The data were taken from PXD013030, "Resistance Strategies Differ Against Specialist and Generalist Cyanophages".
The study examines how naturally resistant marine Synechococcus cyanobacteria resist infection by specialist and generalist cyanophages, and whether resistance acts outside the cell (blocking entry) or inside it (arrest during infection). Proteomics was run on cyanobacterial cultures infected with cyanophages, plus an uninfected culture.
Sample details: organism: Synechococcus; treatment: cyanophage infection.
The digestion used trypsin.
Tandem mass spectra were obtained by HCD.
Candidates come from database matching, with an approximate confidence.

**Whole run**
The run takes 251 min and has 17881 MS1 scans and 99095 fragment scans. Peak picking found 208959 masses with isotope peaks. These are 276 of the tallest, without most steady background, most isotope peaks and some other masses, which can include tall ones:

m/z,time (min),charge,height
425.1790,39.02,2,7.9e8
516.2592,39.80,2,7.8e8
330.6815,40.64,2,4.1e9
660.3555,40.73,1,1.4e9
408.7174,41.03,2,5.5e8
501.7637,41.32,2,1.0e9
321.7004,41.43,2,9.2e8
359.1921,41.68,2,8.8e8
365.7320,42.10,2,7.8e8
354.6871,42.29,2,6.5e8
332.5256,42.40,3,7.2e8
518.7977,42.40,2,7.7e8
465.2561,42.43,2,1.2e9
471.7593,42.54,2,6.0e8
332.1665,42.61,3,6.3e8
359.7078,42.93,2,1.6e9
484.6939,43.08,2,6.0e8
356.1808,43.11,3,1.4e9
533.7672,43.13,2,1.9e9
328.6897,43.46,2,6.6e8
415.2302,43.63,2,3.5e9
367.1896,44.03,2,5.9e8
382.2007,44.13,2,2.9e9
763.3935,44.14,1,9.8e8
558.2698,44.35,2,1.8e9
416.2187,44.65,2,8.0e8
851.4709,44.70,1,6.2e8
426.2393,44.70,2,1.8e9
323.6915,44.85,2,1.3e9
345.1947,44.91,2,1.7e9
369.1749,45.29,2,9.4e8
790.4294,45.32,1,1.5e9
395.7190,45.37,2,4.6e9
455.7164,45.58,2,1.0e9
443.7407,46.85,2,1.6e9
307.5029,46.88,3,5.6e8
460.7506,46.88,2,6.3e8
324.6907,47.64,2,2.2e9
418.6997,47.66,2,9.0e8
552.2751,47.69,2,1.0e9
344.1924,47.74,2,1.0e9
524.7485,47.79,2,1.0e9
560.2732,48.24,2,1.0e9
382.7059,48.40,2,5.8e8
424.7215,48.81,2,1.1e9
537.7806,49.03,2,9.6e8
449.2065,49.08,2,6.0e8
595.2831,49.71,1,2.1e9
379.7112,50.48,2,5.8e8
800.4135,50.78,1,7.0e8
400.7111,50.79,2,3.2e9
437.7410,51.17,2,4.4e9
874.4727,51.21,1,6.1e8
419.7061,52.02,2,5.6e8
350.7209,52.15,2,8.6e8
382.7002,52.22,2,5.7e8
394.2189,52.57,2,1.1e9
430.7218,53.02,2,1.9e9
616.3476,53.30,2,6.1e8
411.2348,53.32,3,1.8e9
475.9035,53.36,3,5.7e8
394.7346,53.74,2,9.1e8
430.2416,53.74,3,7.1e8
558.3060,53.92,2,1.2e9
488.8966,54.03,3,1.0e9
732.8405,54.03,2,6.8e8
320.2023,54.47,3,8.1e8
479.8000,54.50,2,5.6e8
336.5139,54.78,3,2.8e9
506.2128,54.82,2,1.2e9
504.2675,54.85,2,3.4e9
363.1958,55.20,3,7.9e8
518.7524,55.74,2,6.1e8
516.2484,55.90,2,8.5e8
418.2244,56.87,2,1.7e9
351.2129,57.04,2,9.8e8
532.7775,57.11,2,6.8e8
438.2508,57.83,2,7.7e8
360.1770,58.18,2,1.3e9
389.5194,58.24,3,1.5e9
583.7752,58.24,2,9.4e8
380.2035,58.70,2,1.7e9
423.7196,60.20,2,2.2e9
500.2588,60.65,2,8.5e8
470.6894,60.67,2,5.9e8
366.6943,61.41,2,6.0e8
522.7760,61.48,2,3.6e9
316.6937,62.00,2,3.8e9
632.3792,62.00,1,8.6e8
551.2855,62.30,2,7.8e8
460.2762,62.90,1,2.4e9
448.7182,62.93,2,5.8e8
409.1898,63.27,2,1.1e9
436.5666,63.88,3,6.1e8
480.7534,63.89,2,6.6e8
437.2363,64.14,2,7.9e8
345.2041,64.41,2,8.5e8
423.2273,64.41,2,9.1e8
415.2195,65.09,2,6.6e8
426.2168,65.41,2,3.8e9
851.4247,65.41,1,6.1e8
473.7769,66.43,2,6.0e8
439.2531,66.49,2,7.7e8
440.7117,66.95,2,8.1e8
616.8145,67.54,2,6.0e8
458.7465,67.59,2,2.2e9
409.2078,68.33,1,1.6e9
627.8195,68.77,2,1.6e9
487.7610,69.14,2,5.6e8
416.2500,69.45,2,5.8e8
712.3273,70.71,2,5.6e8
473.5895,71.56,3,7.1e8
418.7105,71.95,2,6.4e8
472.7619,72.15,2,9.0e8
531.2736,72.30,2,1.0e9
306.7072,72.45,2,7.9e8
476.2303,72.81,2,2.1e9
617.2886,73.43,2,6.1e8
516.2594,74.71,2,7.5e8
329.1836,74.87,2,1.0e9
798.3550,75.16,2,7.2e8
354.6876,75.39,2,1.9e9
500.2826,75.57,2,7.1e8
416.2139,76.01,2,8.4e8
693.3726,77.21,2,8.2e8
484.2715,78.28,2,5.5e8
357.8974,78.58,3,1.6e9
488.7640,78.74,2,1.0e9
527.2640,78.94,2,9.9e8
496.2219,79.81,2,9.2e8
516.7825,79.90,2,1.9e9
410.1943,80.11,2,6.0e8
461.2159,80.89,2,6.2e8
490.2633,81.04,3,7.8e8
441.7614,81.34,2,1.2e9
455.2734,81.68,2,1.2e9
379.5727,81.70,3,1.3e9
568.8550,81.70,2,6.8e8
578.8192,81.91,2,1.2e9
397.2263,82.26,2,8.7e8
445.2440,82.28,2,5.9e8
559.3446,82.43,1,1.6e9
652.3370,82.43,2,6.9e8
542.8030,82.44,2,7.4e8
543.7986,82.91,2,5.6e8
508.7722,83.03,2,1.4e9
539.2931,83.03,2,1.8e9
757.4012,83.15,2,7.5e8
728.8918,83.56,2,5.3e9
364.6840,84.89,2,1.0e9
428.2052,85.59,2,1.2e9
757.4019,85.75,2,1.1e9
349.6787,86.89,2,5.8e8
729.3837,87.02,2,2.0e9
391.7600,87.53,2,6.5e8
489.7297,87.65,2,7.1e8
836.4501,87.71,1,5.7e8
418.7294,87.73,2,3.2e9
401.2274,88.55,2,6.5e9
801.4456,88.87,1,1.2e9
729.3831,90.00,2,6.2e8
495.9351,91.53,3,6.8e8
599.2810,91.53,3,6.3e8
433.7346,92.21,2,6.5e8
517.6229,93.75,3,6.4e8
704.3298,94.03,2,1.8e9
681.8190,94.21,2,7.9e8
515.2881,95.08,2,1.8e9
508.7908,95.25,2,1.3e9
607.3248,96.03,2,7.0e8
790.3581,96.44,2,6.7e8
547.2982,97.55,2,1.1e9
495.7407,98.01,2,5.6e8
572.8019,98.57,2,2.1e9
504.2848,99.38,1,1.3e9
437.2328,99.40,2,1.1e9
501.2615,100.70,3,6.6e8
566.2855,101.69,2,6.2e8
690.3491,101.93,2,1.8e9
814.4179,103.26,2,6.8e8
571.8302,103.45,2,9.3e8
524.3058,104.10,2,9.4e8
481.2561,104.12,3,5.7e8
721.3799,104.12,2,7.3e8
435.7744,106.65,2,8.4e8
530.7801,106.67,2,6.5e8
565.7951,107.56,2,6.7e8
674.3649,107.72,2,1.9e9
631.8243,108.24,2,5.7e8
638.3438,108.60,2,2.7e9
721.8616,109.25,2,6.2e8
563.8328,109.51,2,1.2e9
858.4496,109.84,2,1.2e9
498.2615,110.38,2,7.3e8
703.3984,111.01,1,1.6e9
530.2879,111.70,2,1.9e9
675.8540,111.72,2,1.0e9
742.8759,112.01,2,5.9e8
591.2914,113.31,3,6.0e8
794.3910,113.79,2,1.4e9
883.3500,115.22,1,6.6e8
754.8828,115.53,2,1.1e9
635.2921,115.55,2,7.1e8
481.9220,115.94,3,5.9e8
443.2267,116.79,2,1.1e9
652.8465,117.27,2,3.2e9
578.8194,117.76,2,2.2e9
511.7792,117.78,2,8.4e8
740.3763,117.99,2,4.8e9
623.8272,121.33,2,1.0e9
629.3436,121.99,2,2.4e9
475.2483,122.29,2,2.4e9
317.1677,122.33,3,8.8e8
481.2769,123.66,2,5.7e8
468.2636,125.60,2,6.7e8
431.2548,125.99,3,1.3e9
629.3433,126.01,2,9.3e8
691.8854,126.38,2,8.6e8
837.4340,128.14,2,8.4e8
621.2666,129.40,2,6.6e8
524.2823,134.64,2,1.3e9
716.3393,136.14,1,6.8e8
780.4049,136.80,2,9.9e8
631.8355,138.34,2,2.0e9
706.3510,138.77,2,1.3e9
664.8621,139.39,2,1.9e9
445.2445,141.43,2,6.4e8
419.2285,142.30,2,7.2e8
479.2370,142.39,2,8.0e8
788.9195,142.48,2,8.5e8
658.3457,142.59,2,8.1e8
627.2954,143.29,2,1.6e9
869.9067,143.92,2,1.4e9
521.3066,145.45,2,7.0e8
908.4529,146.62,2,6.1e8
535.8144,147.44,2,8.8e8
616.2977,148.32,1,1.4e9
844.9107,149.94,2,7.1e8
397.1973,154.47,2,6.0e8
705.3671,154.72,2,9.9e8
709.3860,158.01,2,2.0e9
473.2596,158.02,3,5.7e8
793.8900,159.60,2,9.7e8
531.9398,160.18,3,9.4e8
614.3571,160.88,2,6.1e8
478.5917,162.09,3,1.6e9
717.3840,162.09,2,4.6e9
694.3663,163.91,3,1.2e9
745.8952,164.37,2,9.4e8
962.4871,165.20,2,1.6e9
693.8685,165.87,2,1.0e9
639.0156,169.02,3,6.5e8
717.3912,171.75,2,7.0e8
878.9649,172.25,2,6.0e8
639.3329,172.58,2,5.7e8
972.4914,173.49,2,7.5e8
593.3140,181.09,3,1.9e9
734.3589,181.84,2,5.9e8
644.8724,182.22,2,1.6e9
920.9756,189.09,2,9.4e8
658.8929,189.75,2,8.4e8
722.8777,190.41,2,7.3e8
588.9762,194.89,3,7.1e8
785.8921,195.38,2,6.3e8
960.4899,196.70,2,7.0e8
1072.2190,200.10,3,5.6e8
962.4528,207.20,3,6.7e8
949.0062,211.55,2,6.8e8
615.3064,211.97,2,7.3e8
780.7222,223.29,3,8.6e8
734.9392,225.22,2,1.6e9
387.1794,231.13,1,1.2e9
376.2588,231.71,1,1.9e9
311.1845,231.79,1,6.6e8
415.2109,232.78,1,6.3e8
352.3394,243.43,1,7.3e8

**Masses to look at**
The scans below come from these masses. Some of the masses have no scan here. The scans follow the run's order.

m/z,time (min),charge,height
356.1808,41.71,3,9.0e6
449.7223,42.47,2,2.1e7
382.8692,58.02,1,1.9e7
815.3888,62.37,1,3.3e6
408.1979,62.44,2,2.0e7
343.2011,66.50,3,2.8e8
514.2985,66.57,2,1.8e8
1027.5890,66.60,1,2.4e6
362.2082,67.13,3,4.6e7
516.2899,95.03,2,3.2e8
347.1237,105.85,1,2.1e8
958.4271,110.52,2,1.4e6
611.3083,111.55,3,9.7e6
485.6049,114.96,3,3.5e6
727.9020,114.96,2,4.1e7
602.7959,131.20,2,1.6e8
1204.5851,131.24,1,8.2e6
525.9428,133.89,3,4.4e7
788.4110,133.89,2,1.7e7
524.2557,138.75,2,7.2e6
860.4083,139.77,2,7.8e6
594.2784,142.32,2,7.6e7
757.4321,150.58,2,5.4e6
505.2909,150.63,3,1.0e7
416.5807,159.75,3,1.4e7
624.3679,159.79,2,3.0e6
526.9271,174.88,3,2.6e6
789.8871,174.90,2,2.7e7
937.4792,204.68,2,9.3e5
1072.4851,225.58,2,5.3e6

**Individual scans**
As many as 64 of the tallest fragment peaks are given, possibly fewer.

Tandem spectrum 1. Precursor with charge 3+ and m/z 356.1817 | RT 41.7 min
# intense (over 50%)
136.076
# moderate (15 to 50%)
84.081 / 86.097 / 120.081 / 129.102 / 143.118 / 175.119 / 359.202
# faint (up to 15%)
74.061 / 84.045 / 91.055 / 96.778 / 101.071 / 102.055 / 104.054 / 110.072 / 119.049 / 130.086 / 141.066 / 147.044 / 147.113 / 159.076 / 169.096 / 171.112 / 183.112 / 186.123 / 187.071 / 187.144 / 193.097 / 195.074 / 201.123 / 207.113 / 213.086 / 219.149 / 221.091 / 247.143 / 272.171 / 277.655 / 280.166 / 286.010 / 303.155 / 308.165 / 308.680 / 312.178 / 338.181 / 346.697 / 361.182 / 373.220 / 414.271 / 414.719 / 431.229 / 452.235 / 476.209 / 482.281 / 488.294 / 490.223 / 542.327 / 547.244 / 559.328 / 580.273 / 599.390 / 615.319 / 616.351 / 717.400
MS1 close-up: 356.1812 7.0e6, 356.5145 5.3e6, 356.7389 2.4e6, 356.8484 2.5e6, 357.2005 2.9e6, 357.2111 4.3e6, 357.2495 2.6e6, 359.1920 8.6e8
Ions assigned: y(1) at 175.12 | y(4) at 488.29 | y(5) at 559.33 | y(5)(2+) at 280.17 | y(6) at 616.35 | y(6)(2+) at 308.68 | y(7) at 717.40 | y(7)(2+) at 359.20 | y(9)(2+) at 452.24 | b(2) at 221.09 | y(8)-H2O(2+) at 414.72 | a(2) at 193.10 | T immonium at 74.06 | E-H2O immonium at 84.05 | K-NH3 immonium at 84.08 | Q immonium at 101.07 | E immonium at 102.06 | Y immonium at 136.08
Candidates, best first:
* YGETGAGQKR | 99%

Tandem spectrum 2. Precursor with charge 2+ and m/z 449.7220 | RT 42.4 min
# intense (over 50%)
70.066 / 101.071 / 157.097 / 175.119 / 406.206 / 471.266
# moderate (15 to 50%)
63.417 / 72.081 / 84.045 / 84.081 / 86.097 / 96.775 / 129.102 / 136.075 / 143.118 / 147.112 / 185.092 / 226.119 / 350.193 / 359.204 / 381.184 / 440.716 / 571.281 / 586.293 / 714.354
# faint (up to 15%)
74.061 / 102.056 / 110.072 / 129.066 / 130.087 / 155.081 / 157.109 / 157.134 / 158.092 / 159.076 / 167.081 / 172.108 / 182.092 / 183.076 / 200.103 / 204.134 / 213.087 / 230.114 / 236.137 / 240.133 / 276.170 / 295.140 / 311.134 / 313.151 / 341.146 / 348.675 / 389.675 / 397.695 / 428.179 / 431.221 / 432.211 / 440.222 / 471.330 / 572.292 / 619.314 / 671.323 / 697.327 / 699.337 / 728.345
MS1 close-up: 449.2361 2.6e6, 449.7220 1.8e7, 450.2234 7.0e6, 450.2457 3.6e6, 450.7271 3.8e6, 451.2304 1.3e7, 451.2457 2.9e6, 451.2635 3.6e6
Ions assigned: y(1) at 175.12 | y(4) at 471.27 | y(4)(2+) at 236.14 | y(5) at 586.29 | y(6) at 714.35 | y(7)(2+) at 406.21 | b(2) at 185.09 | b(3) at 313.15 | b(4) at 428.18 | y(1)-H2O at 157.11 | y(1)-NH3 at 158.09 | y(6)-NH3 at 697.33 | y(6)-H2O(2+) at 348.68 | y(7)-NH3(2+) at 397.70 | b(2)-H2O at 167.08 | b(3)-H2O at 295.14 | a(2) at 157.10 | prec-H2O(2+) at 440.72 | internal-QA-CO at 172.11 | internal-QA at 200.10 | internal-DP at 213.09 | internal-PQ at 226.12 | internal-PQD at 341.15 | P immonium at 70.07 | Q-NH3 immonium at 84.05 | Q immonium at 101.07
Candidates, best first:
* SPQDPQAR | 98%

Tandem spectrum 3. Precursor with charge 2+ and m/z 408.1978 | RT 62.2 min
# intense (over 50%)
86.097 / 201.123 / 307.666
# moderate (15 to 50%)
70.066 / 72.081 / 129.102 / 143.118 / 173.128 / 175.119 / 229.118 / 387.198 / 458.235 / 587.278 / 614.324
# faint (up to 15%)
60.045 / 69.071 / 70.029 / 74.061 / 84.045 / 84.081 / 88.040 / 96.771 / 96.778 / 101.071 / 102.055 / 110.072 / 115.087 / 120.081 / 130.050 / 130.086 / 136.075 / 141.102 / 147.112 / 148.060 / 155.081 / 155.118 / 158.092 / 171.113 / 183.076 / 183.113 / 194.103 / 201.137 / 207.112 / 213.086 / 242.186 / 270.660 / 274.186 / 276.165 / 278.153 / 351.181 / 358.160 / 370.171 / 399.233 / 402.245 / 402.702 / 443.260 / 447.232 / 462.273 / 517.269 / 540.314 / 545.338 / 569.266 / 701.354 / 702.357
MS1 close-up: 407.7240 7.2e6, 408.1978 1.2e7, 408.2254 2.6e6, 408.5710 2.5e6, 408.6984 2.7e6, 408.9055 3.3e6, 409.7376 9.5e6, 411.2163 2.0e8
Ions assigned: y(1) at 175.12 | y(3) at 387.20 | y(4) at 458.24 | y(5) at 587.28 | b(2) at 229.12 | b(3) at 358.16 | y(1)-NH3 at 158.09 | y(3)-NH3 at 370.17 | y(5)-H2O at 569.27 | a(1) at 88.04 | a(2) at 201.12 | internal-PD at 213.09 | P immonium at 70.07 | E-H2O immonium at 84.05 | L/I immonium at 86.10 | E immonium at 102.06
Candidates, best first:
* DLEAPDR | 85%

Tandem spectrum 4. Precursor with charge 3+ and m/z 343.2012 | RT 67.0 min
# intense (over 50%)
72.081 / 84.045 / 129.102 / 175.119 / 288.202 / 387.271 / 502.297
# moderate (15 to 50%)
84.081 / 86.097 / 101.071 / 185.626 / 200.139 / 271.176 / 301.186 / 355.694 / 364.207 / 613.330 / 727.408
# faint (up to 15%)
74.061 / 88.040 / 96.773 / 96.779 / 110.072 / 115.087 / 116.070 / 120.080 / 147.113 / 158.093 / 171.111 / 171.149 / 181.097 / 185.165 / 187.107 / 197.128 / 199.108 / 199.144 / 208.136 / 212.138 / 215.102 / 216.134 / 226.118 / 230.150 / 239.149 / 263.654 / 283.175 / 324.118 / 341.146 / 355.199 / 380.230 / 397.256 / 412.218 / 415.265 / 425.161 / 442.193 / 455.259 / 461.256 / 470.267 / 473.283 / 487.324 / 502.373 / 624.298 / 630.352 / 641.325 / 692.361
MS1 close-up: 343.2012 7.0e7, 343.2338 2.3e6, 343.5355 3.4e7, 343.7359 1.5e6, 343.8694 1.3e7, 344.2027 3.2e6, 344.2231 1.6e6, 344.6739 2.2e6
Ions assigned: y(1) at 175.12 | y(2) at 288.20 | y(3) at 387.27 | y(4) at 502.30 | y(5) at 630.35 | y(6) at 727.41 | y(6)(2+) at 364.21 | b(2) at 200.14 | b(3) at 301.19 | b(5)(2+) at 263.65 | b(6) at 641.33 | y(1)-NH3 at 158.09 | y(2)-NH3 at 271.18 | y(3)-NH3(2+) at 185.63 | y(5)-NH3 at 613.33 | y(6)-H2O(2+) at 355.20 | y(6)-NH3(2+) at 355.69 | y(8)-NH3(2+) at 470.27 | b(3)-H2O at 283.18 | b(4)-H2O at 380.23 | b(6)-NH3 at 624.30 | internal-TP-CO at 171.11 | internal-TP-H2O at 181.10 | internal-DV-CO at 187.11 | internal-TP at 199.11 | internal-KT-H2O at 212.14 | internal-DV at 215.10 | internal-PQ at 226.12 | internal-KT at 230.15 | internal-PQD at 341.15 | internal-TPQD at 442.19 | internal-KTPQ at 455.26 | V immonium at 72.08 | T immonium at 74.06 | Q-NH3 immonium at 84.05 | K-NH3 immonium at 84.08 | L/I immonium at 86.10 | D immonium at 88.04 | Q immonium at 101.07
Candidates, best first:
* AKTPQDVLR | 99%

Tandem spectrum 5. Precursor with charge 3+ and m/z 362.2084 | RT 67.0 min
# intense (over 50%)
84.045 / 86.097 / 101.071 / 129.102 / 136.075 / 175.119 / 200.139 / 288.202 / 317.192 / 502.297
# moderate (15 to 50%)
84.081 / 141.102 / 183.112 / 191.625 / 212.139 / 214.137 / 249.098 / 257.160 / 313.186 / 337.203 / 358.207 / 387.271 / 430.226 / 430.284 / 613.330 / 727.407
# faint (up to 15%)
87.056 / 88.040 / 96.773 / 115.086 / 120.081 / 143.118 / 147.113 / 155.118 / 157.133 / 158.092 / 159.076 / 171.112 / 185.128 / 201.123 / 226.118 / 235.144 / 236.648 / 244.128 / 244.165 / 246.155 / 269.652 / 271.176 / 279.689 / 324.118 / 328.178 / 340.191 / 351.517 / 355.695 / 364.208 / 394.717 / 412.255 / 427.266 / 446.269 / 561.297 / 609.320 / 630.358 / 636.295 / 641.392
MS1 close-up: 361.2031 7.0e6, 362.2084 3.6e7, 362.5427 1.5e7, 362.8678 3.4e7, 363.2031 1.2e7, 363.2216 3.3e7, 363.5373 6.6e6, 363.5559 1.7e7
Against scan 4, the neutral mass is about 57.02 Da heavier. The peaks in common include scan 4's y(1), y(2), y(3), y(4), y(5), y(6) and y(6)(2+). Moved by the same mass: that scan's b(2) to 257.16, b(3) to 358.21.
Ions assigned: y(1) at 175.12 | y(2) at 288.20 | y(3) at 387.27 | y(4) at 502.30 | y(5) at 630.36 | y(6) at 727.41 | y(6)(2+) at 364.21 | b(2) at 257.16 | b(3) at 358.21 | y(1)-NH3 at 158.09 | y(2)-NH3 at 271.18 | y(5)-NH3 at 613.33 | y(6)-NH3(2+) at 355.70 | b(2)-H2O(2+) at 120.08 | a(1) at 101.07 | internal-PQ at 226.12 | Q-NH3 immonium at 84.05 | K-NH3 immonium at 84.08 | L/I immonium at 86.10 | D immonium at 88.04
Candidates, best first:
* (cam)-AKTPQDVLR | 60%
* AK(cam)TPQDVLR | 10%
These differ only in where the modification sits.

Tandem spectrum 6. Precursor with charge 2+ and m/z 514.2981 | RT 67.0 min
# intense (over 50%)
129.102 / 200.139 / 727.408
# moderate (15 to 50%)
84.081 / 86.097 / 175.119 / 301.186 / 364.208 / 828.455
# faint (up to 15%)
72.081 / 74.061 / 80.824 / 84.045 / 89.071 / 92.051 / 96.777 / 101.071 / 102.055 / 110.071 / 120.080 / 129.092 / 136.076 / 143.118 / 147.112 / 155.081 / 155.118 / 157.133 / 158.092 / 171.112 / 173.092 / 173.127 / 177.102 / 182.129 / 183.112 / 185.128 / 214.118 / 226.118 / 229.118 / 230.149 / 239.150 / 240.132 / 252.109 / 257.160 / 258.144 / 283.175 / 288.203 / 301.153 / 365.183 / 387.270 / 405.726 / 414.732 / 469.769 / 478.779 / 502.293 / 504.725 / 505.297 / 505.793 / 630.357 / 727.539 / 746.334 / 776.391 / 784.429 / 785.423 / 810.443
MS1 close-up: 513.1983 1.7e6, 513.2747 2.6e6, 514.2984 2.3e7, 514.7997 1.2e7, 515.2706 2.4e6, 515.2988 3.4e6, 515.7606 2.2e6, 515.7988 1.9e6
Same neutral mass as scan 4, at another charge and at about the same time. Shared peaks include scan 4's b(3), y(1), y(2), y(3), y(4), y(5), y(6) and y(6)(2+).
Ions assigned: y(1) at 175.12 | y(2) at 288.20 | y(3) at 387.27 | y(4) at 502.29 | y(5) at 630.36 | y(6) at 727.41 | y(6)(2+) at 364.21 | y(7) at 828.46 | y(7)(2+) at 414.73 | y(8)(2+) at 478.78 | b(2) at 200.14 | b(3) at 301.19 | y(1)-NH3 at 158.09 | y(7)-H2O at 810.44 | y(7)-H2O(2+) at 405.73 | y(8)-H2O(2+) at 469.77 | b(2)-H2O at 182.13 | b(2)-NH3 at 183.11 | b(3)-H2O at 283.18 | prec-H2O(2+) at 505.30 | internal-PQ at 226.12 | internal-KT at 230.15 | V immonium at 72.08 | T immonium at 74.06 | Q-NH3 immonium at 84.05 | K-NH3 immonium at 84.08 | L/I immonium at 86.10 | Q immonium at 101.07
Candidates, best first:
* AKTPQDVLR | 99%

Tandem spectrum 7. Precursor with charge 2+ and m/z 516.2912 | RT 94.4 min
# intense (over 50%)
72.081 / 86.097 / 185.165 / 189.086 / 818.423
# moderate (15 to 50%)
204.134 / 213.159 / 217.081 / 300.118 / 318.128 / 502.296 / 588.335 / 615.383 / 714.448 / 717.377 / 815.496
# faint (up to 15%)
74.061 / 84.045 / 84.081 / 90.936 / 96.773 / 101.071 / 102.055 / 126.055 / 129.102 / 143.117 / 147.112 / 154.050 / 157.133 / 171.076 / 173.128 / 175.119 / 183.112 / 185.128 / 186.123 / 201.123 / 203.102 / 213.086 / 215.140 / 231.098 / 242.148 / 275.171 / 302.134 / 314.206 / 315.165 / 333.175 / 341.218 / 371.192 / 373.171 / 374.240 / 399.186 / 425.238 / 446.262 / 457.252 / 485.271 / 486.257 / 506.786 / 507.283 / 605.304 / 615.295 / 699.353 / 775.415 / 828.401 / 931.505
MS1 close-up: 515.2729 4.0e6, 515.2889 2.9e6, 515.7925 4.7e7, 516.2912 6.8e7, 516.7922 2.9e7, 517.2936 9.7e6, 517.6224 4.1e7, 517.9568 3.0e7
Ions assigned: y(1) at 147.11 | y(2) at 204.13 | y(3) at 275.17 | y(4) at 374.24 | y(5) at 502.30 | y(6) at 615.38 | y(7) at 714.45 | y(8) at 815.50 | b(2) at 217.08 | b(3) at 318.13 | y(1)-H2O at 129.10 | y(2)-H2O at 186.12 | y(5)-NH3 at 485.27 | b(3)-H2O at 300.12 | b(4)-H2O at 399.19 | a(2) at 189.09 | prec-H2O(2+) at 507.28 | internal-TV-CO at 173.13 | internal-TV-H2O at 183.11 | internal-VL-CO at 185.17 | internal-TV at 201.12 | internal-ET-CO at 203.10 | internal-ET-H2O at 213.09 | internal-VL at 213.16 | internal-ET at 231.10 | internal-LQ at 242.15 | internal-TVL at 314.21 | internal-VLQ at 341.22 | V immonium at 72.08 | T immonium at 74.06 | E-H2O immonium at 84.05 | K-NH3 immonium at 84.08 | L/I immonium at 86.10 | Q immonium at 101.07 | E immonium at 102.06
Candidates, best first:
* SETVLQVAGK | 99%

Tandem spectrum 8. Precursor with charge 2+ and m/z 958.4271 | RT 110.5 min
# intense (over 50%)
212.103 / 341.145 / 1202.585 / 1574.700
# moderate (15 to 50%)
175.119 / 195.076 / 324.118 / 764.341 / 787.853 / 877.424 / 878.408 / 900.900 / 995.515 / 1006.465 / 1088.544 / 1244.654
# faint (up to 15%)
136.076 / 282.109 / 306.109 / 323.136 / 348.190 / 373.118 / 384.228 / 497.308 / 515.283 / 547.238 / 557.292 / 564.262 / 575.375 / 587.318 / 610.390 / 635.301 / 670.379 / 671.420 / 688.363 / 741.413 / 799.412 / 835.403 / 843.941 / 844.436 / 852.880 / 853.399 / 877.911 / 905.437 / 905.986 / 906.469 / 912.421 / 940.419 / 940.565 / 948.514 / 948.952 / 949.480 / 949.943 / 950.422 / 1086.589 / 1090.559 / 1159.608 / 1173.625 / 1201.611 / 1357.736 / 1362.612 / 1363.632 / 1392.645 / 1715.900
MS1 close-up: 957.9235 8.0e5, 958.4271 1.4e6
Ions assigned: y(3) at 348.19 | y(5) at 564.26 | y(6) at 635.30 | y(7) at 764.34 | y(8) at 877.42 | y(9) at 1006.47 | y(11) at 1202.59 | y(12) at 1362.61 | y(14) at 1574.70 | y(14)(2+) at 787.85 | y(16)(2+) at 900.90 | b(2) at 212.10 | b(3) at 341.15 | y(5)-NH3 at 547.24 | b(2)-NH3 at 195.08 | b(3)-H2O at 323.14 | b(3)-NH3 at 324.12 | internal-PDC(cam) at 373.12
Candidates, best first:
* NPEPDC(cam)PVEIEASESNK selected as M+1 | 99%

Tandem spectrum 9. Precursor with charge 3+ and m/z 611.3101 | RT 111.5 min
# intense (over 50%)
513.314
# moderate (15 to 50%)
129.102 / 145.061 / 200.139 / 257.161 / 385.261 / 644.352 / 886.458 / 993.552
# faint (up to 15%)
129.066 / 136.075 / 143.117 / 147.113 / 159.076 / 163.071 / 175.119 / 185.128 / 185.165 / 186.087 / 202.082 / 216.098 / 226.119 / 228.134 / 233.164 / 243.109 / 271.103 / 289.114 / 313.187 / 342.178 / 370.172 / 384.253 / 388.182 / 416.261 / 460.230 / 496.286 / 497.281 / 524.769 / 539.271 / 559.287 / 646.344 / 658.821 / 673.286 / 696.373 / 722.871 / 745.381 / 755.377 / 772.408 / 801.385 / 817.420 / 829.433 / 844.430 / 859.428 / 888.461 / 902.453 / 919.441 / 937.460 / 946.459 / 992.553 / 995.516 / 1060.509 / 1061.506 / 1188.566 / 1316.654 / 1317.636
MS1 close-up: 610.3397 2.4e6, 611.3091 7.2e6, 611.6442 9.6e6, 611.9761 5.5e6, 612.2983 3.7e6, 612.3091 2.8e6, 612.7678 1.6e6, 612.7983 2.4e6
Ions assigned: y(1) at 175.12 | y(3) at 416.26 | y(4) at 513.31 | y(4)(2+) at 257.16 | y(5) at 644.35 | y(6) at 772.41 | y(7) at 829.43 | y(8) at 886.46 | y(12)(2+) at 658.82 | y(13)(2+) at 722.87 | y(16)(2+) at 844.43 | b(2) at 145.06 | b(3) at 202.08 | b(4) at 289.11 | b(5) at 388.18 | b(9) at 817.42 | b(10) at 946.46 | b(12) at 1060.51 | b(13) at 1188.57 | y(4)-NH3 at 496.29 | b(4)-H2O at 271.10 | b(5)-H2O at 370.17 | internal-GQ at 186.09 | internal-GGQ at 243.11 | b(12) 13C at 1061.51
Candidates, best first:
* SGGSVKPGFEGGQMPLQR | 99%

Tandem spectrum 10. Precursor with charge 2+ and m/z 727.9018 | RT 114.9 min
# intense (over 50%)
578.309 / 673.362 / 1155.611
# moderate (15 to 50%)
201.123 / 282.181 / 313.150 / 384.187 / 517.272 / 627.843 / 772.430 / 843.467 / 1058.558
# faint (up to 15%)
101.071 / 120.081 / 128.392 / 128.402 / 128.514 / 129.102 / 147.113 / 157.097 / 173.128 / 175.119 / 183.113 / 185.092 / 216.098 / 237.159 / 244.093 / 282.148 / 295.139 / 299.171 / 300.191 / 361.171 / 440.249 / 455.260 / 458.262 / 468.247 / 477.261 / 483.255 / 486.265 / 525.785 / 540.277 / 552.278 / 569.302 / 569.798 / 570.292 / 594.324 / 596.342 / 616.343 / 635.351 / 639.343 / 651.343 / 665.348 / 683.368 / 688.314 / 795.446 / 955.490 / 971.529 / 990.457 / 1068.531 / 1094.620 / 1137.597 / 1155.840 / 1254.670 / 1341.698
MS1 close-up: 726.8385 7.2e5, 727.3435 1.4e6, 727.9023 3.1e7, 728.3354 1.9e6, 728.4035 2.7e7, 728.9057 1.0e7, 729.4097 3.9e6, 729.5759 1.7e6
Ions assigned: y(4) at 361.17 | y(5) at 517.27 | y(6) at 616.34 | y(7) at 673.36 | y(8) at 772.43 | y(9) at 843.47 | y(10) at 971.53 | y(10)(2+) at 486.27 | y(11) at 1058.56 | y(12) at 1155.61 | y(12)(2+) at 578.31 | y(13) at 1254.67 | y(13)(2+) at 627.84 | y(14) at 1341.70 | b(2) at 201.12 | b(3) at 300.19 | b(7) at 683.37 | b(11) at 1094.62 | b(12)(2+) at 596.34 | y(10)-H2O(2+) at 477.26 | y(12)-H2O at 1137.60 | y(12)-H2O(2+) at 569.30 | y(12)-NH3(2+) at 569.80 | b(2)-H2O at 183.11 | b(3)-H2O at 282.18 | b(6)-H2O at 594.32 | a(2) at 173.13 | internal-VG-CO at 129.10 | internal-VG at 157.10 | internal-PS at 185.09 | internal-SQ at 216.10 | internal-PSQ-H2O at 295.14 | internal-QAV at 299.17 | internal-PSQ at 313.15 | internal-PSQA at 384.19 | internal-PSQAV at 483.26 | internal-PSQAVG at 540.28 | Q immonium at 101.07
Candidates, best first:
* ISVPSQAVGVRPSAS | 99%

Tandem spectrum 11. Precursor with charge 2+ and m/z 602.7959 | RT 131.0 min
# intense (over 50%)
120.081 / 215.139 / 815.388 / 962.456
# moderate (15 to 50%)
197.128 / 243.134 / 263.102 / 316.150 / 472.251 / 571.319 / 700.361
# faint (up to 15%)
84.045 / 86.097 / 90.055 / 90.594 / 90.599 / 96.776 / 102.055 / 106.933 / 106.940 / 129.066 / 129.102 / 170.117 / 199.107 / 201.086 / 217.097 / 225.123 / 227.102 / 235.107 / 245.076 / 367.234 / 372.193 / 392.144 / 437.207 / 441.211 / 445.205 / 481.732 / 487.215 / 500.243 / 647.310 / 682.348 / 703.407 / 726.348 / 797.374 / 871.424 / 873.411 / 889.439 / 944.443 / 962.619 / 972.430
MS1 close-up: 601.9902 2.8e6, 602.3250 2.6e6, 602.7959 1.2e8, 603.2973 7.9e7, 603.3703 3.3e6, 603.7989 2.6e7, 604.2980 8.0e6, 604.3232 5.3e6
Ions assigned: y(1) at 90.06 | y(3) at 316.15 | y(4) at 472.25 | y(5) at 571.32 | y(6) at 700.36 | y(7) at 815.39 | y(8) at 962.46 | y(8)(2+) at 481.73 | b(2) at 243.13 | b(7) at 889.44 | y(2)-H2O at 201.09 | y(6)-H2O at 682.35 | y(7)-H2O at 797.37 | y(8)-H2O at 944.44 | b(2)-H2O at 225.12 | b(3)-H2O at 372.19 | b(4)-H2O at 487.22 | b(7)-H2O at 871.42 | a(1) at 102.06 | a(2) at 215.14 | internal-PE-CO at 199.11 | internal-PE at 227.10 | internal-FD-CO at 235.11 | internal-DE at 245.08 | internal-FD at 263.10 | internal-FDE at 392.14 | internal-DEVR at 500.24 | E-H2O immonium at 84.05 | L/I immonium at 86.10 | F immonium at 120.08
Candidates, best first:
* EIFDEVRPEA | 99%

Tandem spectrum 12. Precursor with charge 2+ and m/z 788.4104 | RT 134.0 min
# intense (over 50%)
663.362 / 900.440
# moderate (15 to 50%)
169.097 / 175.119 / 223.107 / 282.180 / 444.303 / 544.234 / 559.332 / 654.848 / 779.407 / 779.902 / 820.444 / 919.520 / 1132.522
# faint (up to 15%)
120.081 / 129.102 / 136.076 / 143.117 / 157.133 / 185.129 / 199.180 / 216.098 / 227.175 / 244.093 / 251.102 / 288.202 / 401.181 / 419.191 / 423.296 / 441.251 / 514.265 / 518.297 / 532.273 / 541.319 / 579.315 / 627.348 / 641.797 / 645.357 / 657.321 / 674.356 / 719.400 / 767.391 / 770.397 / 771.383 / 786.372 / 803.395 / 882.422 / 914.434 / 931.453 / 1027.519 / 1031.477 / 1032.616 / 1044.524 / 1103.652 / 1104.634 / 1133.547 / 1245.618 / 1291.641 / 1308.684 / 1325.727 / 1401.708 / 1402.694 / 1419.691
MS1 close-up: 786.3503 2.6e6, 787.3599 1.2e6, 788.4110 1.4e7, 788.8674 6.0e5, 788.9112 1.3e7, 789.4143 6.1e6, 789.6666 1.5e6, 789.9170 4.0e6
Ions assigned: y(1) at 175.12 | y(2) at 288.20 | y(3) at 444.30 | y(4) at 559.33 | y(5) at 674.36 | y(6) at 803.40 | y(7) at 931.45 | y(8) at 1044.52 | y(9)(2+) at 579.32 | y(11) at 1325.73 | y(11)(2+) at 663.36 | b(2) at 251.10 | b(4) at 419.19 | b(5) at 532.27 | b(6) at 645.36 | b(10) at 1132.52 | b(12) at 1401.71 | y(4)-H2O at 541.32 | y(5)-NH3 at 657.32 | y(6)-NH3 at 786.37 | y(7)-NH3 at 914.43 | y(8)-NH3 at 1027.52 | y(11)-NH3 at 1308.68 | y(11)-NH3(2+) at 654.85 | b(4)-H2O at 401.18 | b(5)-H2O at 514.27 | b(6)-H2O at 627.35 | a(2) at 223.11 | prec-H2O(2+) at 779.41 | prec-NH3(2+) at 779.90 | internal-AL-CO at 157.13 | internal-PA at 169.10 | internal-AL at 185.13 | internal-LL-CO at 199.18 | internal-LL at 227.18 | internal-PAL at 282.18 | Y immonium at 136.08
Candidates, best first:
* SYPALLQEDDRIR | 99%

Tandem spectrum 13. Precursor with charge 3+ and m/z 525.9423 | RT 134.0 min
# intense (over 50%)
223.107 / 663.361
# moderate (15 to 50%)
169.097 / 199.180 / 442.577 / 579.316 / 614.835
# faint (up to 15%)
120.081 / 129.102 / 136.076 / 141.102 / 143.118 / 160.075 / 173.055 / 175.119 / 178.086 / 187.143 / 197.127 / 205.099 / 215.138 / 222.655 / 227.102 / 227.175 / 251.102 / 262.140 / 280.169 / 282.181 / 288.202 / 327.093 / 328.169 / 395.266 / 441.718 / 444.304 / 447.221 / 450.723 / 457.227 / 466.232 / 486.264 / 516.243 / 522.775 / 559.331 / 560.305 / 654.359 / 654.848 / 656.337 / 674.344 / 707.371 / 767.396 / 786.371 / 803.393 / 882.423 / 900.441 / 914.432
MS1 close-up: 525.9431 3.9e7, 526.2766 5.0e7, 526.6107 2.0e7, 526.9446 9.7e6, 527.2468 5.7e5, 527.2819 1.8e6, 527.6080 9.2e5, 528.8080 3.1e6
The same neutral mass as scan 12, in a different charge state and at about the same time. The peaks in common include that scan's b(2), y(1), y(2), y(3), y(4), y(6), y(9)(2+) and y(11)(2+).
Ions assigned: y(1) at 175.12 | y(2) at 288.20 | y(3) at 444.30 | y(3)(2+) at 222.66 | y(4) at 559.33 | y(4)(2+) at 280.17 | y(6) at 803.39 | y(7)(2+) at 466.23 | y(8)(2+) at 522.78 | y(9)(2+) at 579.32 | y(10)(2+) at 614.84 | y(11)(2+) at 663.36 | y(11)(3+) at 442.58 | b(2) at 251.10 | y(6)-NH3 at 786.37 | y(7)-NH3 at 914.43 | y(7)-H2O(2+) at 457.23 | y(11)-H2O(2+) at 654.36 | y(11)-NH3(2+) at 654.85 | a(2) at 223.11 | internal-PA-CO at 141.10 | internal-PA at 169.10 | internal-LL-CO at 199.18 | internal-LL at 227.18 | internal-PAL at 282.18 | internal-PALL at 395.27 | Y immonium at 136.08
Candidates, best first:
* SYPALLQEDDRIR | 99%

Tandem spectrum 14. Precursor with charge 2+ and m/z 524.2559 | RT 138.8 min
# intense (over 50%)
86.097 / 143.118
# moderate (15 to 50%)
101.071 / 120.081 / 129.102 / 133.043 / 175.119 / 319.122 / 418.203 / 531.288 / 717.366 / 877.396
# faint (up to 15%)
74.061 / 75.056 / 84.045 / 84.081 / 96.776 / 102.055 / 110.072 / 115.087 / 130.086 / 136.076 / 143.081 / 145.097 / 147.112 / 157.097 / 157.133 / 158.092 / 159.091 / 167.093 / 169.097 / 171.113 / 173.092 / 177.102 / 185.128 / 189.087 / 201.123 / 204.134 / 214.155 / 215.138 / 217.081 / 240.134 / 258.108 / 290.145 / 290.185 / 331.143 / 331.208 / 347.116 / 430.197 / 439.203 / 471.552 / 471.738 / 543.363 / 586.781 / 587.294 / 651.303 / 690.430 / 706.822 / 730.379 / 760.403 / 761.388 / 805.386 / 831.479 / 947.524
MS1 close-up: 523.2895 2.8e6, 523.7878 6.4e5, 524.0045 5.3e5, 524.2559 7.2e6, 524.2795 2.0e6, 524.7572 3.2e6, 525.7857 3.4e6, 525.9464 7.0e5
Ions assigned: y(1) at 175.12 | y(2) at 290.15 | y(3) at 418.20 | y(4) at 531.29 | y(5) at 717.37 | y(6) at 877.40 | y(6)(2+) at 439.20 | b(2) at 171.11 | b(3) at 331.14 | y(1)-NH3 at 158.09 | y(6)-H2O(2+) at 430.20 | a(2) at 143.12 | internal-C(cam)W-CO at 319.12 | internal-C(cam)W at 347.12 | Q-NH3 immonium at 84.05 | L/I immonium at 86.10 | Q immonium at 101.07 | C(cam) immonium at 133.04 | W immonium at 159.09
Candidates, best first:
* GIC(cam)WLQDR | 99%

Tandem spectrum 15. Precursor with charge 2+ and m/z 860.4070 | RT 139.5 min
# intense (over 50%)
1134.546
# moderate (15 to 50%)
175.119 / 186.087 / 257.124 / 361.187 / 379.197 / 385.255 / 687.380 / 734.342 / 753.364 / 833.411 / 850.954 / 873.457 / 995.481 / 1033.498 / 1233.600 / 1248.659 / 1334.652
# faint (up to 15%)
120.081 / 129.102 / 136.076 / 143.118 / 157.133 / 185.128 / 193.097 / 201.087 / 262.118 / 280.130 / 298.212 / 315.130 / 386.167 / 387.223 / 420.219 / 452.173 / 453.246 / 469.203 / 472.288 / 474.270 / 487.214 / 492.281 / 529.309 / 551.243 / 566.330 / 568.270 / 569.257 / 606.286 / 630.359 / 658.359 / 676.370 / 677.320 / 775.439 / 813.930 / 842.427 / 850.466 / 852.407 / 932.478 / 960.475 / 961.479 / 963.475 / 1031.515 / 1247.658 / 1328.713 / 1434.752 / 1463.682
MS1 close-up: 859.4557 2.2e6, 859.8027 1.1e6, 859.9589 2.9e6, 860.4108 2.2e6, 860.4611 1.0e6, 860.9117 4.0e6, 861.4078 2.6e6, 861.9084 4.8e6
Ions assigned: y(1) at 175.12 | y(3) at 385.26 | y(4) at 472.29 | y(5) at 529.31 | y(6) at 630.36 | y(7) at 687.38 | y(8) at 873.46 | y(11) at 1233.60 | y(12) at 1334.65 | y(13) at 1463.68 | b(2) at 186.09 | b(3) at 257.12 | b(4) at 386.17 | b(5) at 487.21 | b(5)-H2O at 469.20 | b(6)-H2O at 568.27 | b(6)-NH3 at 569.26 | internal-AE at 201.09 | internal-NAE at 315.13
Candidates, best first:
* ANAETVTC(cam)WGTGSPLR | 99%

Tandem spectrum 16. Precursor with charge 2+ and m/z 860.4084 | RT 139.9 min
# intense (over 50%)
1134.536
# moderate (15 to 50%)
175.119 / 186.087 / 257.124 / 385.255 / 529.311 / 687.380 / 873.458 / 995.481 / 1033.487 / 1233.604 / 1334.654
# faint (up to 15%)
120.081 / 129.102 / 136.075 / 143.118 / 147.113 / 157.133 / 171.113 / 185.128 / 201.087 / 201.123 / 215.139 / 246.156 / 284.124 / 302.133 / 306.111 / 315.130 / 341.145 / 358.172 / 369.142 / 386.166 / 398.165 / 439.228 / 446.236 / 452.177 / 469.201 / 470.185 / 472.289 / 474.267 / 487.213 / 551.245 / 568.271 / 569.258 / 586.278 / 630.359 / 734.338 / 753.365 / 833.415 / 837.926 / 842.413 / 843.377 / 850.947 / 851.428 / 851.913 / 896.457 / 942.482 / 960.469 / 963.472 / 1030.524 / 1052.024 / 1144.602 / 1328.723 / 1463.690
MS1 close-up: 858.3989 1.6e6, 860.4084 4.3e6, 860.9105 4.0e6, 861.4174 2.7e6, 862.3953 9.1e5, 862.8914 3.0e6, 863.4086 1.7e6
Same precursor as scan 15 and at about the same time. Shared peaks include scan 15's y(4), y(5), y(6), y(7), y(8), y(11), y(12) and y(13).
Ions assigned: y(1) at 175.12 | y(3) at 385.26 | y(4) at 472.29 | y(5) at 529.31 | y(6) at 630.36 | y(7) at 687.38 | y(8) at 873.46 | y(9) at 1033.49 | y(10) at 1134.54 | y(11) at 1233.60 | y(12) at 1334.65 | y(13) at 1463.69 | b(2) at 186.09 | b(3) at 257.12 | b(4) at 386.17 | b(5) at 487.21 | b(6) at 586.28 | b(4)-NH3 at 369.14 | b(5)-H2O at 469.20 | b(5)-NH3 at 470.19 | b(6)-H2O at 568.27 | b(6)-NH3 at 569.26 | a(4) at 358.17 | internal-AE at 201.09 | internal-TV at 201.12 | internal-AET-H2O at 284.12 | internal-AET at 302.13 | internal-NAE at 315.13
Candidates, best first:
* ANAETVTC(cam)WGTGSPLR | 99%

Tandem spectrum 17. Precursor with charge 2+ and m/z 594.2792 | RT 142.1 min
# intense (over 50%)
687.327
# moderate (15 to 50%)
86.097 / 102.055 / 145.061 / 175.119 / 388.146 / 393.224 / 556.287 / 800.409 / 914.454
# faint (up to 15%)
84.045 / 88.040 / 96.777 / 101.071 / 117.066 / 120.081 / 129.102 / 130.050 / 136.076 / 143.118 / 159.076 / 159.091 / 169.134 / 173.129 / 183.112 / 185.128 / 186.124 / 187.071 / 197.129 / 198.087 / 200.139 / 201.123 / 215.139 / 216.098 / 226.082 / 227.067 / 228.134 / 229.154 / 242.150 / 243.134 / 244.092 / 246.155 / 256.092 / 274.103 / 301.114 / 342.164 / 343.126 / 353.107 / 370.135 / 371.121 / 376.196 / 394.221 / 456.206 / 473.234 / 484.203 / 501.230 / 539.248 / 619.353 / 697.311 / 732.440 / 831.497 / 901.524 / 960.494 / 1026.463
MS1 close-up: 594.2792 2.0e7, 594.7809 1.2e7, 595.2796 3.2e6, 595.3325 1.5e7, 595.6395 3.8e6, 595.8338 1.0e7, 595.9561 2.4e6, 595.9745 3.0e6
Ions assigned: y(1) at 175.12 | y(2) at 246.16 | y(3) at 393.22 | y(4) at 556.29 | y(5) at 687.33 | y(6) at 800.41 | y(7) at 914.45 | b(2) at 145.06 | b(3) at 274.10 | b(4) at 388.15 | b(5) at 501.23 | y(3)-NH3 at 376.20 | y(8)-NH3 at 1026.46 | b(3)-H2O at 256.09 | b(4)-H2O at 370.14 | b(4)-NH3 at 371.12 | b(5)-NH3 at 484.20 | a(2) at 117.07 | a(5) at 473.23 | internal-GE-CO at 159.08 | internal-GE at 187.07 | internal-NI-CO at 200.14 | internal-EN-CO at 216.10 | internal-EN-H2O at 226.08 | internal-NI at 228.13 | internal-EN at 244.09 | internal-GEN at 301.11 | E-H2O immonium at 84.05 | L/I immonium at 86.10 | E immonium at 102.06 | F immonium at 120.08 | Y immonium at 136.08
Candidates, best first:
* SGENIMYFAR | 99%

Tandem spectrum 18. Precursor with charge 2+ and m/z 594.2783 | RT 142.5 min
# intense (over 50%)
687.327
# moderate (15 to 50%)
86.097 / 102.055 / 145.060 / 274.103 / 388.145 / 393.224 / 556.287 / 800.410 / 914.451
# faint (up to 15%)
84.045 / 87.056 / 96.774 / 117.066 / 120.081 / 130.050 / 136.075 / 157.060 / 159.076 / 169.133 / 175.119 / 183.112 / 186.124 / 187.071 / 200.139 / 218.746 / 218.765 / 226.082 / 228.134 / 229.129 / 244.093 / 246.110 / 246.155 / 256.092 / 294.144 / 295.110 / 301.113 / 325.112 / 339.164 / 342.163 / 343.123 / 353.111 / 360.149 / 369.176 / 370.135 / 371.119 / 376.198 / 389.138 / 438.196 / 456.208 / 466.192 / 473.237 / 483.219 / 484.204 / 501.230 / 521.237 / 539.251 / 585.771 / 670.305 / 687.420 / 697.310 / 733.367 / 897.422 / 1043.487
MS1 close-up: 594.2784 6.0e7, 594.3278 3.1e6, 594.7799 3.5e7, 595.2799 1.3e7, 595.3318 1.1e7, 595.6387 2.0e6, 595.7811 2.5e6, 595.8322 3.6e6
The same precursor as scan 17 and at about the same time. Recurring here: scan 17's b(5), y(1), y(2), y(3), y(4), y(5), y(6) and y(7).
Ions assigned: y(1) at 175.12 | y(2) at 246.16 | y(3) at 393.22 | y(4) at 556.29 | y(5) at 687.33 | y(6) at 800.41 | y(7) at 914.45 | y(8) at 1043.49 | b(2) at 145.06 | b(3) at 274.10 | b(4) at 388.15 | b(5) at 501.23 | y(2)-NH3 at 229.13 | y(3)-NH3 at 376.20 | y(5)-NH3 at 670.31 | y(7)-NH3 at 897.42 | b(3)-H2O at 256.09 | b(4)-H2O at 370.14 | b(4)-NH3 at 371.12 | b(5)-H2O at 483.22 | b(5)-NH3 at 484.20 | a(2) at 117.07 | a(3) at 246.11 | a(4) at 360.15 | a(5) at 473.24 | internal-GE-CO at 159.08 | internal-GE at 187.07 | internal-NI-CO at 200.14 | internal-EN-H2O at 226.08 | internal-NI at 228.13 | internal-EN at 244.09 | internal-MY at 295.11 | internal-GEN at 301.11 | E-H2O immonium at 84.05 | L/I immonium at 86.10 | N immonium at 87.06 | E immonium at 102.06 | F immonium at 120.08 | Y immonium at 136.08
Candidates, best first:
* SGENIMYFAR | 99%

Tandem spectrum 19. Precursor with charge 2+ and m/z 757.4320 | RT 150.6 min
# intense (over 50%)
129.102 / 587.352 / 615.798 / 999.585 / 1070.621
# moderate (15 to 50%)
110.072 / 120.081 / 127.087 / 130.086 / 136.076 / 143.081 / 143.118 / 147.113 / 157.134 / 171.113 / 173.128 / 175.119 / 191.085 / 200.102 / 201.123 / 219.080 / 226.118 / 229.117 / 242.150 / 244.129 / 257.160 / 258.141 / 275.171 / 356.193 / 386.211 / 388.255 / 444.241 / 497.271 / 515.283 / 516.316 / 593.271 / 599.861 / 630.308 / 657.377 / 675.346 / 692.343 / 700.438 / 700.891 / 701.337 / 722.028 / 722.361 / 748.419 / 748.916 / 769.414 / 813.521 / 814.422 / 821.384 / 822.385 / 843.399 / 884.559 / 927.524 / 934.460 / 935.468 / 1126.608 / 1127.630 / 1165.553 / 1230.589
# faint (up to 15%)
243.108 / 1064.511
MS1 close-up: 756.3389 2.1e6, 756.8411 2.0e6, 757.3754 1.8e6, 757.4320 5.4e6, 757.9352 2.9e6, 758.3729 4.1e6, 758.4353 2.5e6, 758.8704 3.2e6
Ions assigned: y(1) at 147.11 | y(2) at 275.17 | y(3) at 388.26 | y(4) at 516.32 | y(5) at 587.35 | y(6) at 700.44 | y(7) at 813.52 | y(8) at 884.56 | y(9) at 999.59 | y(10) at 1070.62 | y(11)(2+) at 599.86 | y(12)(2+) at 657.38 | y(13)(2+) at 700.89 | b(2) at 201.12 | b(4) at 444.24 | b(5) at 515.28 | b(6) at 630.31 | b(7) at 701.34 | b(8) at 814.42 | b(9) at 927.52 | b(11) at 1126.61 | y(1)-H2O at 129.10 | y(1)-NH3 at 130.09 | y(2)-H2O at 257.16 | y(2)-NH3 at 258.14 | b(5)-H2O at 497.27 | a(2) at 173.13 | prec-H2O(2+) at 748.42 | prec-NH3(2+) at 748.92 | internal-AQ at 200.10 | internal-QL at 242.15 | internal-DK at 244.13
Candidates, best first:
* LSDKADALIAQLQK | 99%
Likely also present: SMETELEVTEGMR/2 at m/z 756.34, with y(1) at 175.12 | b(2) at 219.08 | y(5) at 593.27 | y(6) at 692.34 | y(7) at 821.38 | y(8) at 934.46

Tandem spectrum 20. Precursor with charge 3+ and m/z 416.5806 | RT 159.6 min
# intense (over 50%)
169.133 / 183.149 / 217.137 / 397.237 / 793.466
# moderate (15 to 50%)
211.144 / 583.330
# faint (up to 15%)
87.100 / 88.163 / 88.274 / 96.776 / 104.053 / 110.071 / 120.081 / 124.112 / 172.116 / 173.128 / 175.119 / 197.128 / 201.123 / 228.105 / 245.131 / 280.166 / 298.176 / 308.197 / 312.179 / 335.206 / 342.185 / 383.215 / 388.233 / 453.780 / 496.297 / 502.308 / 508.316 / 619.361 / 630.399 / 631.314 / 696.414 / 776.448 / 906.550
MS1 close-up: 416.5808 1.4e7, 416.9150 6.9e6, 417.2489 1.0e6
Ions assigned: y(1) at 175.12 | y(2) at 312.18 | y(3) at 383.22 | y(4) at 496.30 | y(5) at 583.33 | y(6) at 696.41 | y(7) at 793.47 | y(7)(2+) at 397.24 | y(8) at 906.55 | y(8)(2+) at 453.78 | y(9)(2+) at 502.31 | y(9)(3+) at 335.21 | b(2) at 245.13 | b(3) at 342.19 | y(7)-H2O(2+) at 388.23 | a(2) at 217.14 | internal-IS-CO at 173.13 | internal-PL-CO at 183.15 | internal-IS at 201.12 | internal-PL at 211.14 | internal-PIS-H2O at 280.17 | internal-PIS at 298.18 | internal-PLP at 308.20 | internal-PLPIS at 508.32 | M immonium at 104.05 | H immonium at 110.07
Candidates, best first:
* LMPLPISLAHR | 99%

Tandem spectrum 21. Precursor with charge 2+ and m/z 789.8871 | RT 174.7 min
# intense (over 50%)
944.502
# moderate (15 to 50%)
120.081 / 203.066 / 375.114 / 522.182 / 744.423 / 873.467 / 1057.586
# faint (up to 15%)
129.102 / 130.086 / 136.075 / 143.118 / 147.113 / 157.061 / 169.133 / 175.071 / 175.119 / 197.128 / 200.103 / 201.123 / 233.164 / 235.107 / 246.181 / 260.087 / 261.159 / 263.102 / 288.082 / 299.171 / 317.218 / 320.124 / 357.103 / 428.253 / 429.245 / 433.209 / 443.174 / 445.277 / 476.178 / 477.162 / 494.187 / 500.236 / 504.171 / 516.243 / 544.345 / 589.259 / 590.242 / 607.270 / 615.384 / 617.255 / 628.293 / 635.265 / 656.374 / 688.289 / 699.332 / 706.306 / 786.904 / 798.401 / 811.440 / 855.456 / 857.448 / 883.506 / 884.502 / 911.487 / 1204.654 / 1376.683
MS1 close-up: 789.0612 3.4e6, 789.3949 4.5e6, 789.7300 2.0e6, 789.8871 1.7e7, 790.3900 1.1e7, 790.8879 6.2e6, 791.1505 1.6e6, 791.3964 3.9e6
Ions assigned: y(1) at 147.11 | y(2) at 246.18 | y(3) at 317.22 | y(4) at 445.28 | y(5) at 544.35 | y(6) at 615.38 | y(7) at 744.42 | y(8) at 873.47 | y(9) at 944.50 | y(10) at 1057.59 | y(11) at 1204.65 | b(2) at 203.07 | b(3) at 260.09 | b(4) at 375.11 | b(5) at 522.18 | b(6) at 635.27 | b(7) at 706.31 | y(1)-H2O at 129.10 | y(1)-NH3 at 130.09 | y(4)-NH3 at 428.25 | y(8)-H2O at 855.46 | b(4)-H2O at 357.10 | b(5)-H2O at 504.17 | b(6)-H2O at 617.26 | b(7)-H2O at 688.29 | a(2) at 175.07 | a(5) at 494.19 | a(6) at 607.27 | internal-QA at 200.10 | internal-FL-CO at 233.16 | internal-DF-CO at 235.11 | internal-FL at 261.16 | internal-DF at 263.10 | internal-DGD at 288.08 | internal-AVQ at 299.17 | internal-GDF at 320.12 | internal-GDFL at 433.21 | F immonium at 120.08
Candidates, best first:
* SDGDFLAEEAVQAVK | 99%

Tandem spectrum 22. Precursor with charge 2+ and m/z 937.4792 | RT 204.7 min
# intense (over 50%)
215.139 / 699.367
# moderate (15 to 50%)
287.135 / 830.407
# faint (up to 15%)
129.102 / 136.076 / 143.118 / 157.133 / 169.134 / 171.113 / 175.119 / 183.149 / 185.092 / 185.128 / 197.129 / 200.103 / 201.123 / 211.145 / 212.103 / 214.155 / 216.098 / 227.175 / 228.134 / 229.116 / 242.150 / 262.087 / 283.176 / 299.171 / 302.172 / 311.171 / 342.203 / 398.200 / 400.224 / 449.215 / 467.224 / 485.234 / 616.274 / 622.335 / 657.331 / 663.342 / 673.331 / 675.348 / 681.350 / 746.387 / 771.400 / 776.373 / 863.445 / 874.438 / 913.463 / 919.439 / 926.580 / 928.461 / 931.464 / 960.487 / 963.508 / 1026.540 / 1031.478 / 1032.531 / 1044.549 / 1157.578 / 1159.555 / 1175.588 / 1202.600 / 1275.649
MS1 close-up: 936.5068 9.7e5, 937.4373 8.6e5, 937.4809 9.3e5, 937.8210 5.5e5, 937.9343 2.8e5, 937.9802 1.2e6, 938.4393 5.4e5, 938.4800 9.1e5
Ions assigned: y(2) at 215.14 | y(3) at 302.17 | y(8) at 699.37 | y(9) at 830.41 | b(2) at 216.10 | b(3) at 287.14 | b(4) at 400.22 | b(7) at 675.35 | b(8) at 746.39 | b(9) at 874.44 | b(10) at 931.46 | b(11) at 1044.55 | b(12) at 1175.59 | y(2)-H2O at 197.13 | y(8)-H2O at 681.35 | b(7)-H2O at 657.33 | b(10)-H2O at 913.46 | b(11)-H2O at 1026.54 | b(12)-H2O at 1157.58 | internal-GL-CO at 143.12 | internal-AI-CO at 157.13 | internal-GL at 171.11 | internal-SP at 185.09 | internal-AI at 185.13 | internal-QA at 200.10 | internal-PGG at 212.10 | internal-QGL at 299.17 | internal-PGGV at 311.17 | internal-PGGVSS at 485.23
Candidates, best first:
* SQAIFGAAQGLMPGGVSSPV | 99%

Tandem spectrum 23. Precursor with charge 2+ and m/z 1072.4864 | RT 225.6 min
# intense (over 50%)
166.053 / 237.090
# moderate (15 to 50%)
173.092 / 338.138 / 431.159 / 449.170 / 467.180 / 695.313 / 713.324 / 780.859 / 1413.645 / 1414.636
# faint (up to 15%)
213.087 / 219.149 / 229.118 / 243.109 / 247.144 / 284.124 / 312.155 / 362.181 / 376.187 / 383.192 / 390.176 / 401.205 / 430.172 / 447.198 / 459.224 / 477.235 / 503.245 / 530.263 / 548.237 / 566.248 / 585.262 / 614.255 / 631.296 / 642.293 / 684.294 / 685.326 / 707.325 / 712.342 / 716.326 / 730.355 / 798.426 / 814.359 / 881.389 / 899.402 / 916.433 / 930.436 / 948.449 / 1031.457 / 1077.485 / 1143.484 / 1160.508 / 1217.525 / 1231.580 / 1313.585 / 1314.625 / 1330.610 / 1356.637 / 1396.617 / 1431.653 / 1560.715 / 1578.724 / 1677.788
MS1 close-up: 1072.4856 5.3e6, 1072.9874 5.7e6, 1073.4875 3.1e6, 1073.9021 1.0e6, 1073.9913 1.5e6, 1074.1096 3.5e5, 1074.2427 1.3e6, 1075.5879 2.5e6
Ions assigned: y(1) at 166.05 | y(2) at 237.09 | y(3) at 338.14 | y(4) at 467.18 | y(5) at 566.25 | y(6) at 713.32 | y(7) at 814.36 | y(12) at 1414.64 | b(3) at 243.11 | b(4) at 390.18 | b(5) at 447.20 | b(8) at 730.36 | b(9) at 916.43 | b(10) at 1031.46 | b(11) at 1160.51 | b(12) at 1217.53 | b(13) at 1330.61 | b(14) at 1431.65 | b(15) at 1578.72 | b(16) at 1677.79 | y(2)-CH4SO at 173.09 | y(4)-H2O at 449.17 | y(5)-H2O at 548.24 | y(6)-H2O at 695.31 | y(12)-H2O at 1396.62 | b(5)-NH3 at 430.17 | b(7)-NH3 at 614.26 | b(8)-H2O at 712.34 | b(9)-NH3 at 899.40 | b(11)-NH3 at 1143.48 | b(13)-NH3 at 1313.59 | b(14)-H2O at 1413.65 | b(15)-H2O at 1560.72 | a(4) at 362.18 | internal-FV-CO at 219.15 | internal-VE at 229.12 | internal-FV at 247.14 | internal-FVE at 376.19 | internal-EGLT at 401.21 | internal-WDE at 431.16 | internal-TFVE at 477.24
Candidates, best first:
* AGNFGPSVWDEGLTFVETAM(ox) | 99%

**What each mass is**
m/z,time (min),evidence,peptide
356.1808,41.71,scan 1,YGETGAGQKR
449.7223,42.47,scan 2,SPQDPQAR
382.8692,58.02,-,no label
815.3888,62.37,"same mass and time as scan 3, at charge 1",DLEAPDR
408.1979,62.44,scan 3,DLEAPDR
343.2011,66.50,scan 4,AKTPQDVLR
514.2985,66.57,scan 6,AKTPQDVLR
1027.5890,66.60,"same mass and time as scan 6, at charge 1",AKTPQDVLR
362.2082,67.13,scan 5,(cam)-AKTPQDVLR (uncertain)
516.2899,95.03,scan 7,SETVLQVAGK
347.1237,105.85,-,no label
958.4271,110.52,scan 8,NPEPDC(cam)PVEIEASESNK selected as M+1
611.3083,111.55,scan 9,SGGSVKPGFEGGQMPLQR
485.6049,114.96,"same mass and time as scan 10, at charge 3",ISVPSQAVGVRPSAS
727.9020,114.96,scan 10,ISVPSQAVGVRPSAS
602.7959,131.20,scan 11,EIFDEVRPEA
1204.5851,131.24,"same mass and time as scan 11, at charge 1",EIFDEVRPEA
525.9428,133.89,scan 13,SYPALLQEDDRIR
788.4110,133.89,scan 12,SYPALLQEDDRIR
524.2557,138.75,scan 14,GIC(cam)WLQDR
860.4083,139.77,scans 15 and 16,ANAETVTC(cam)WGTGSPLR
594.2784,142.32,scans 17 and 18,SGENIMYFAR
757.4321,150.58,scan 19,LSDKADALIAQLQK
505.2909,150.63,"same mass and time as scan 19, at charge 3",LSDKADALIAQLQK
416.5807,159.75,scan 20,LMPLPISLAHR
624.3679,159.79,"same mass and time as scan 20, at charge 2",LMPLPISLAHR
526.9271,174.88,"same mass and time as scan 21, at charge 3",SDGDFLAEEAVQAVK
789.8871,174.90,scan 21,SDGDFLAEEAVQAVK
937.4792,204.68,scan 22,SQAIFGAAQGLMPGGVSSPV
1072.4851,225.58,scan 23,AGNFGPSVWDEGLTFVETAM(ox)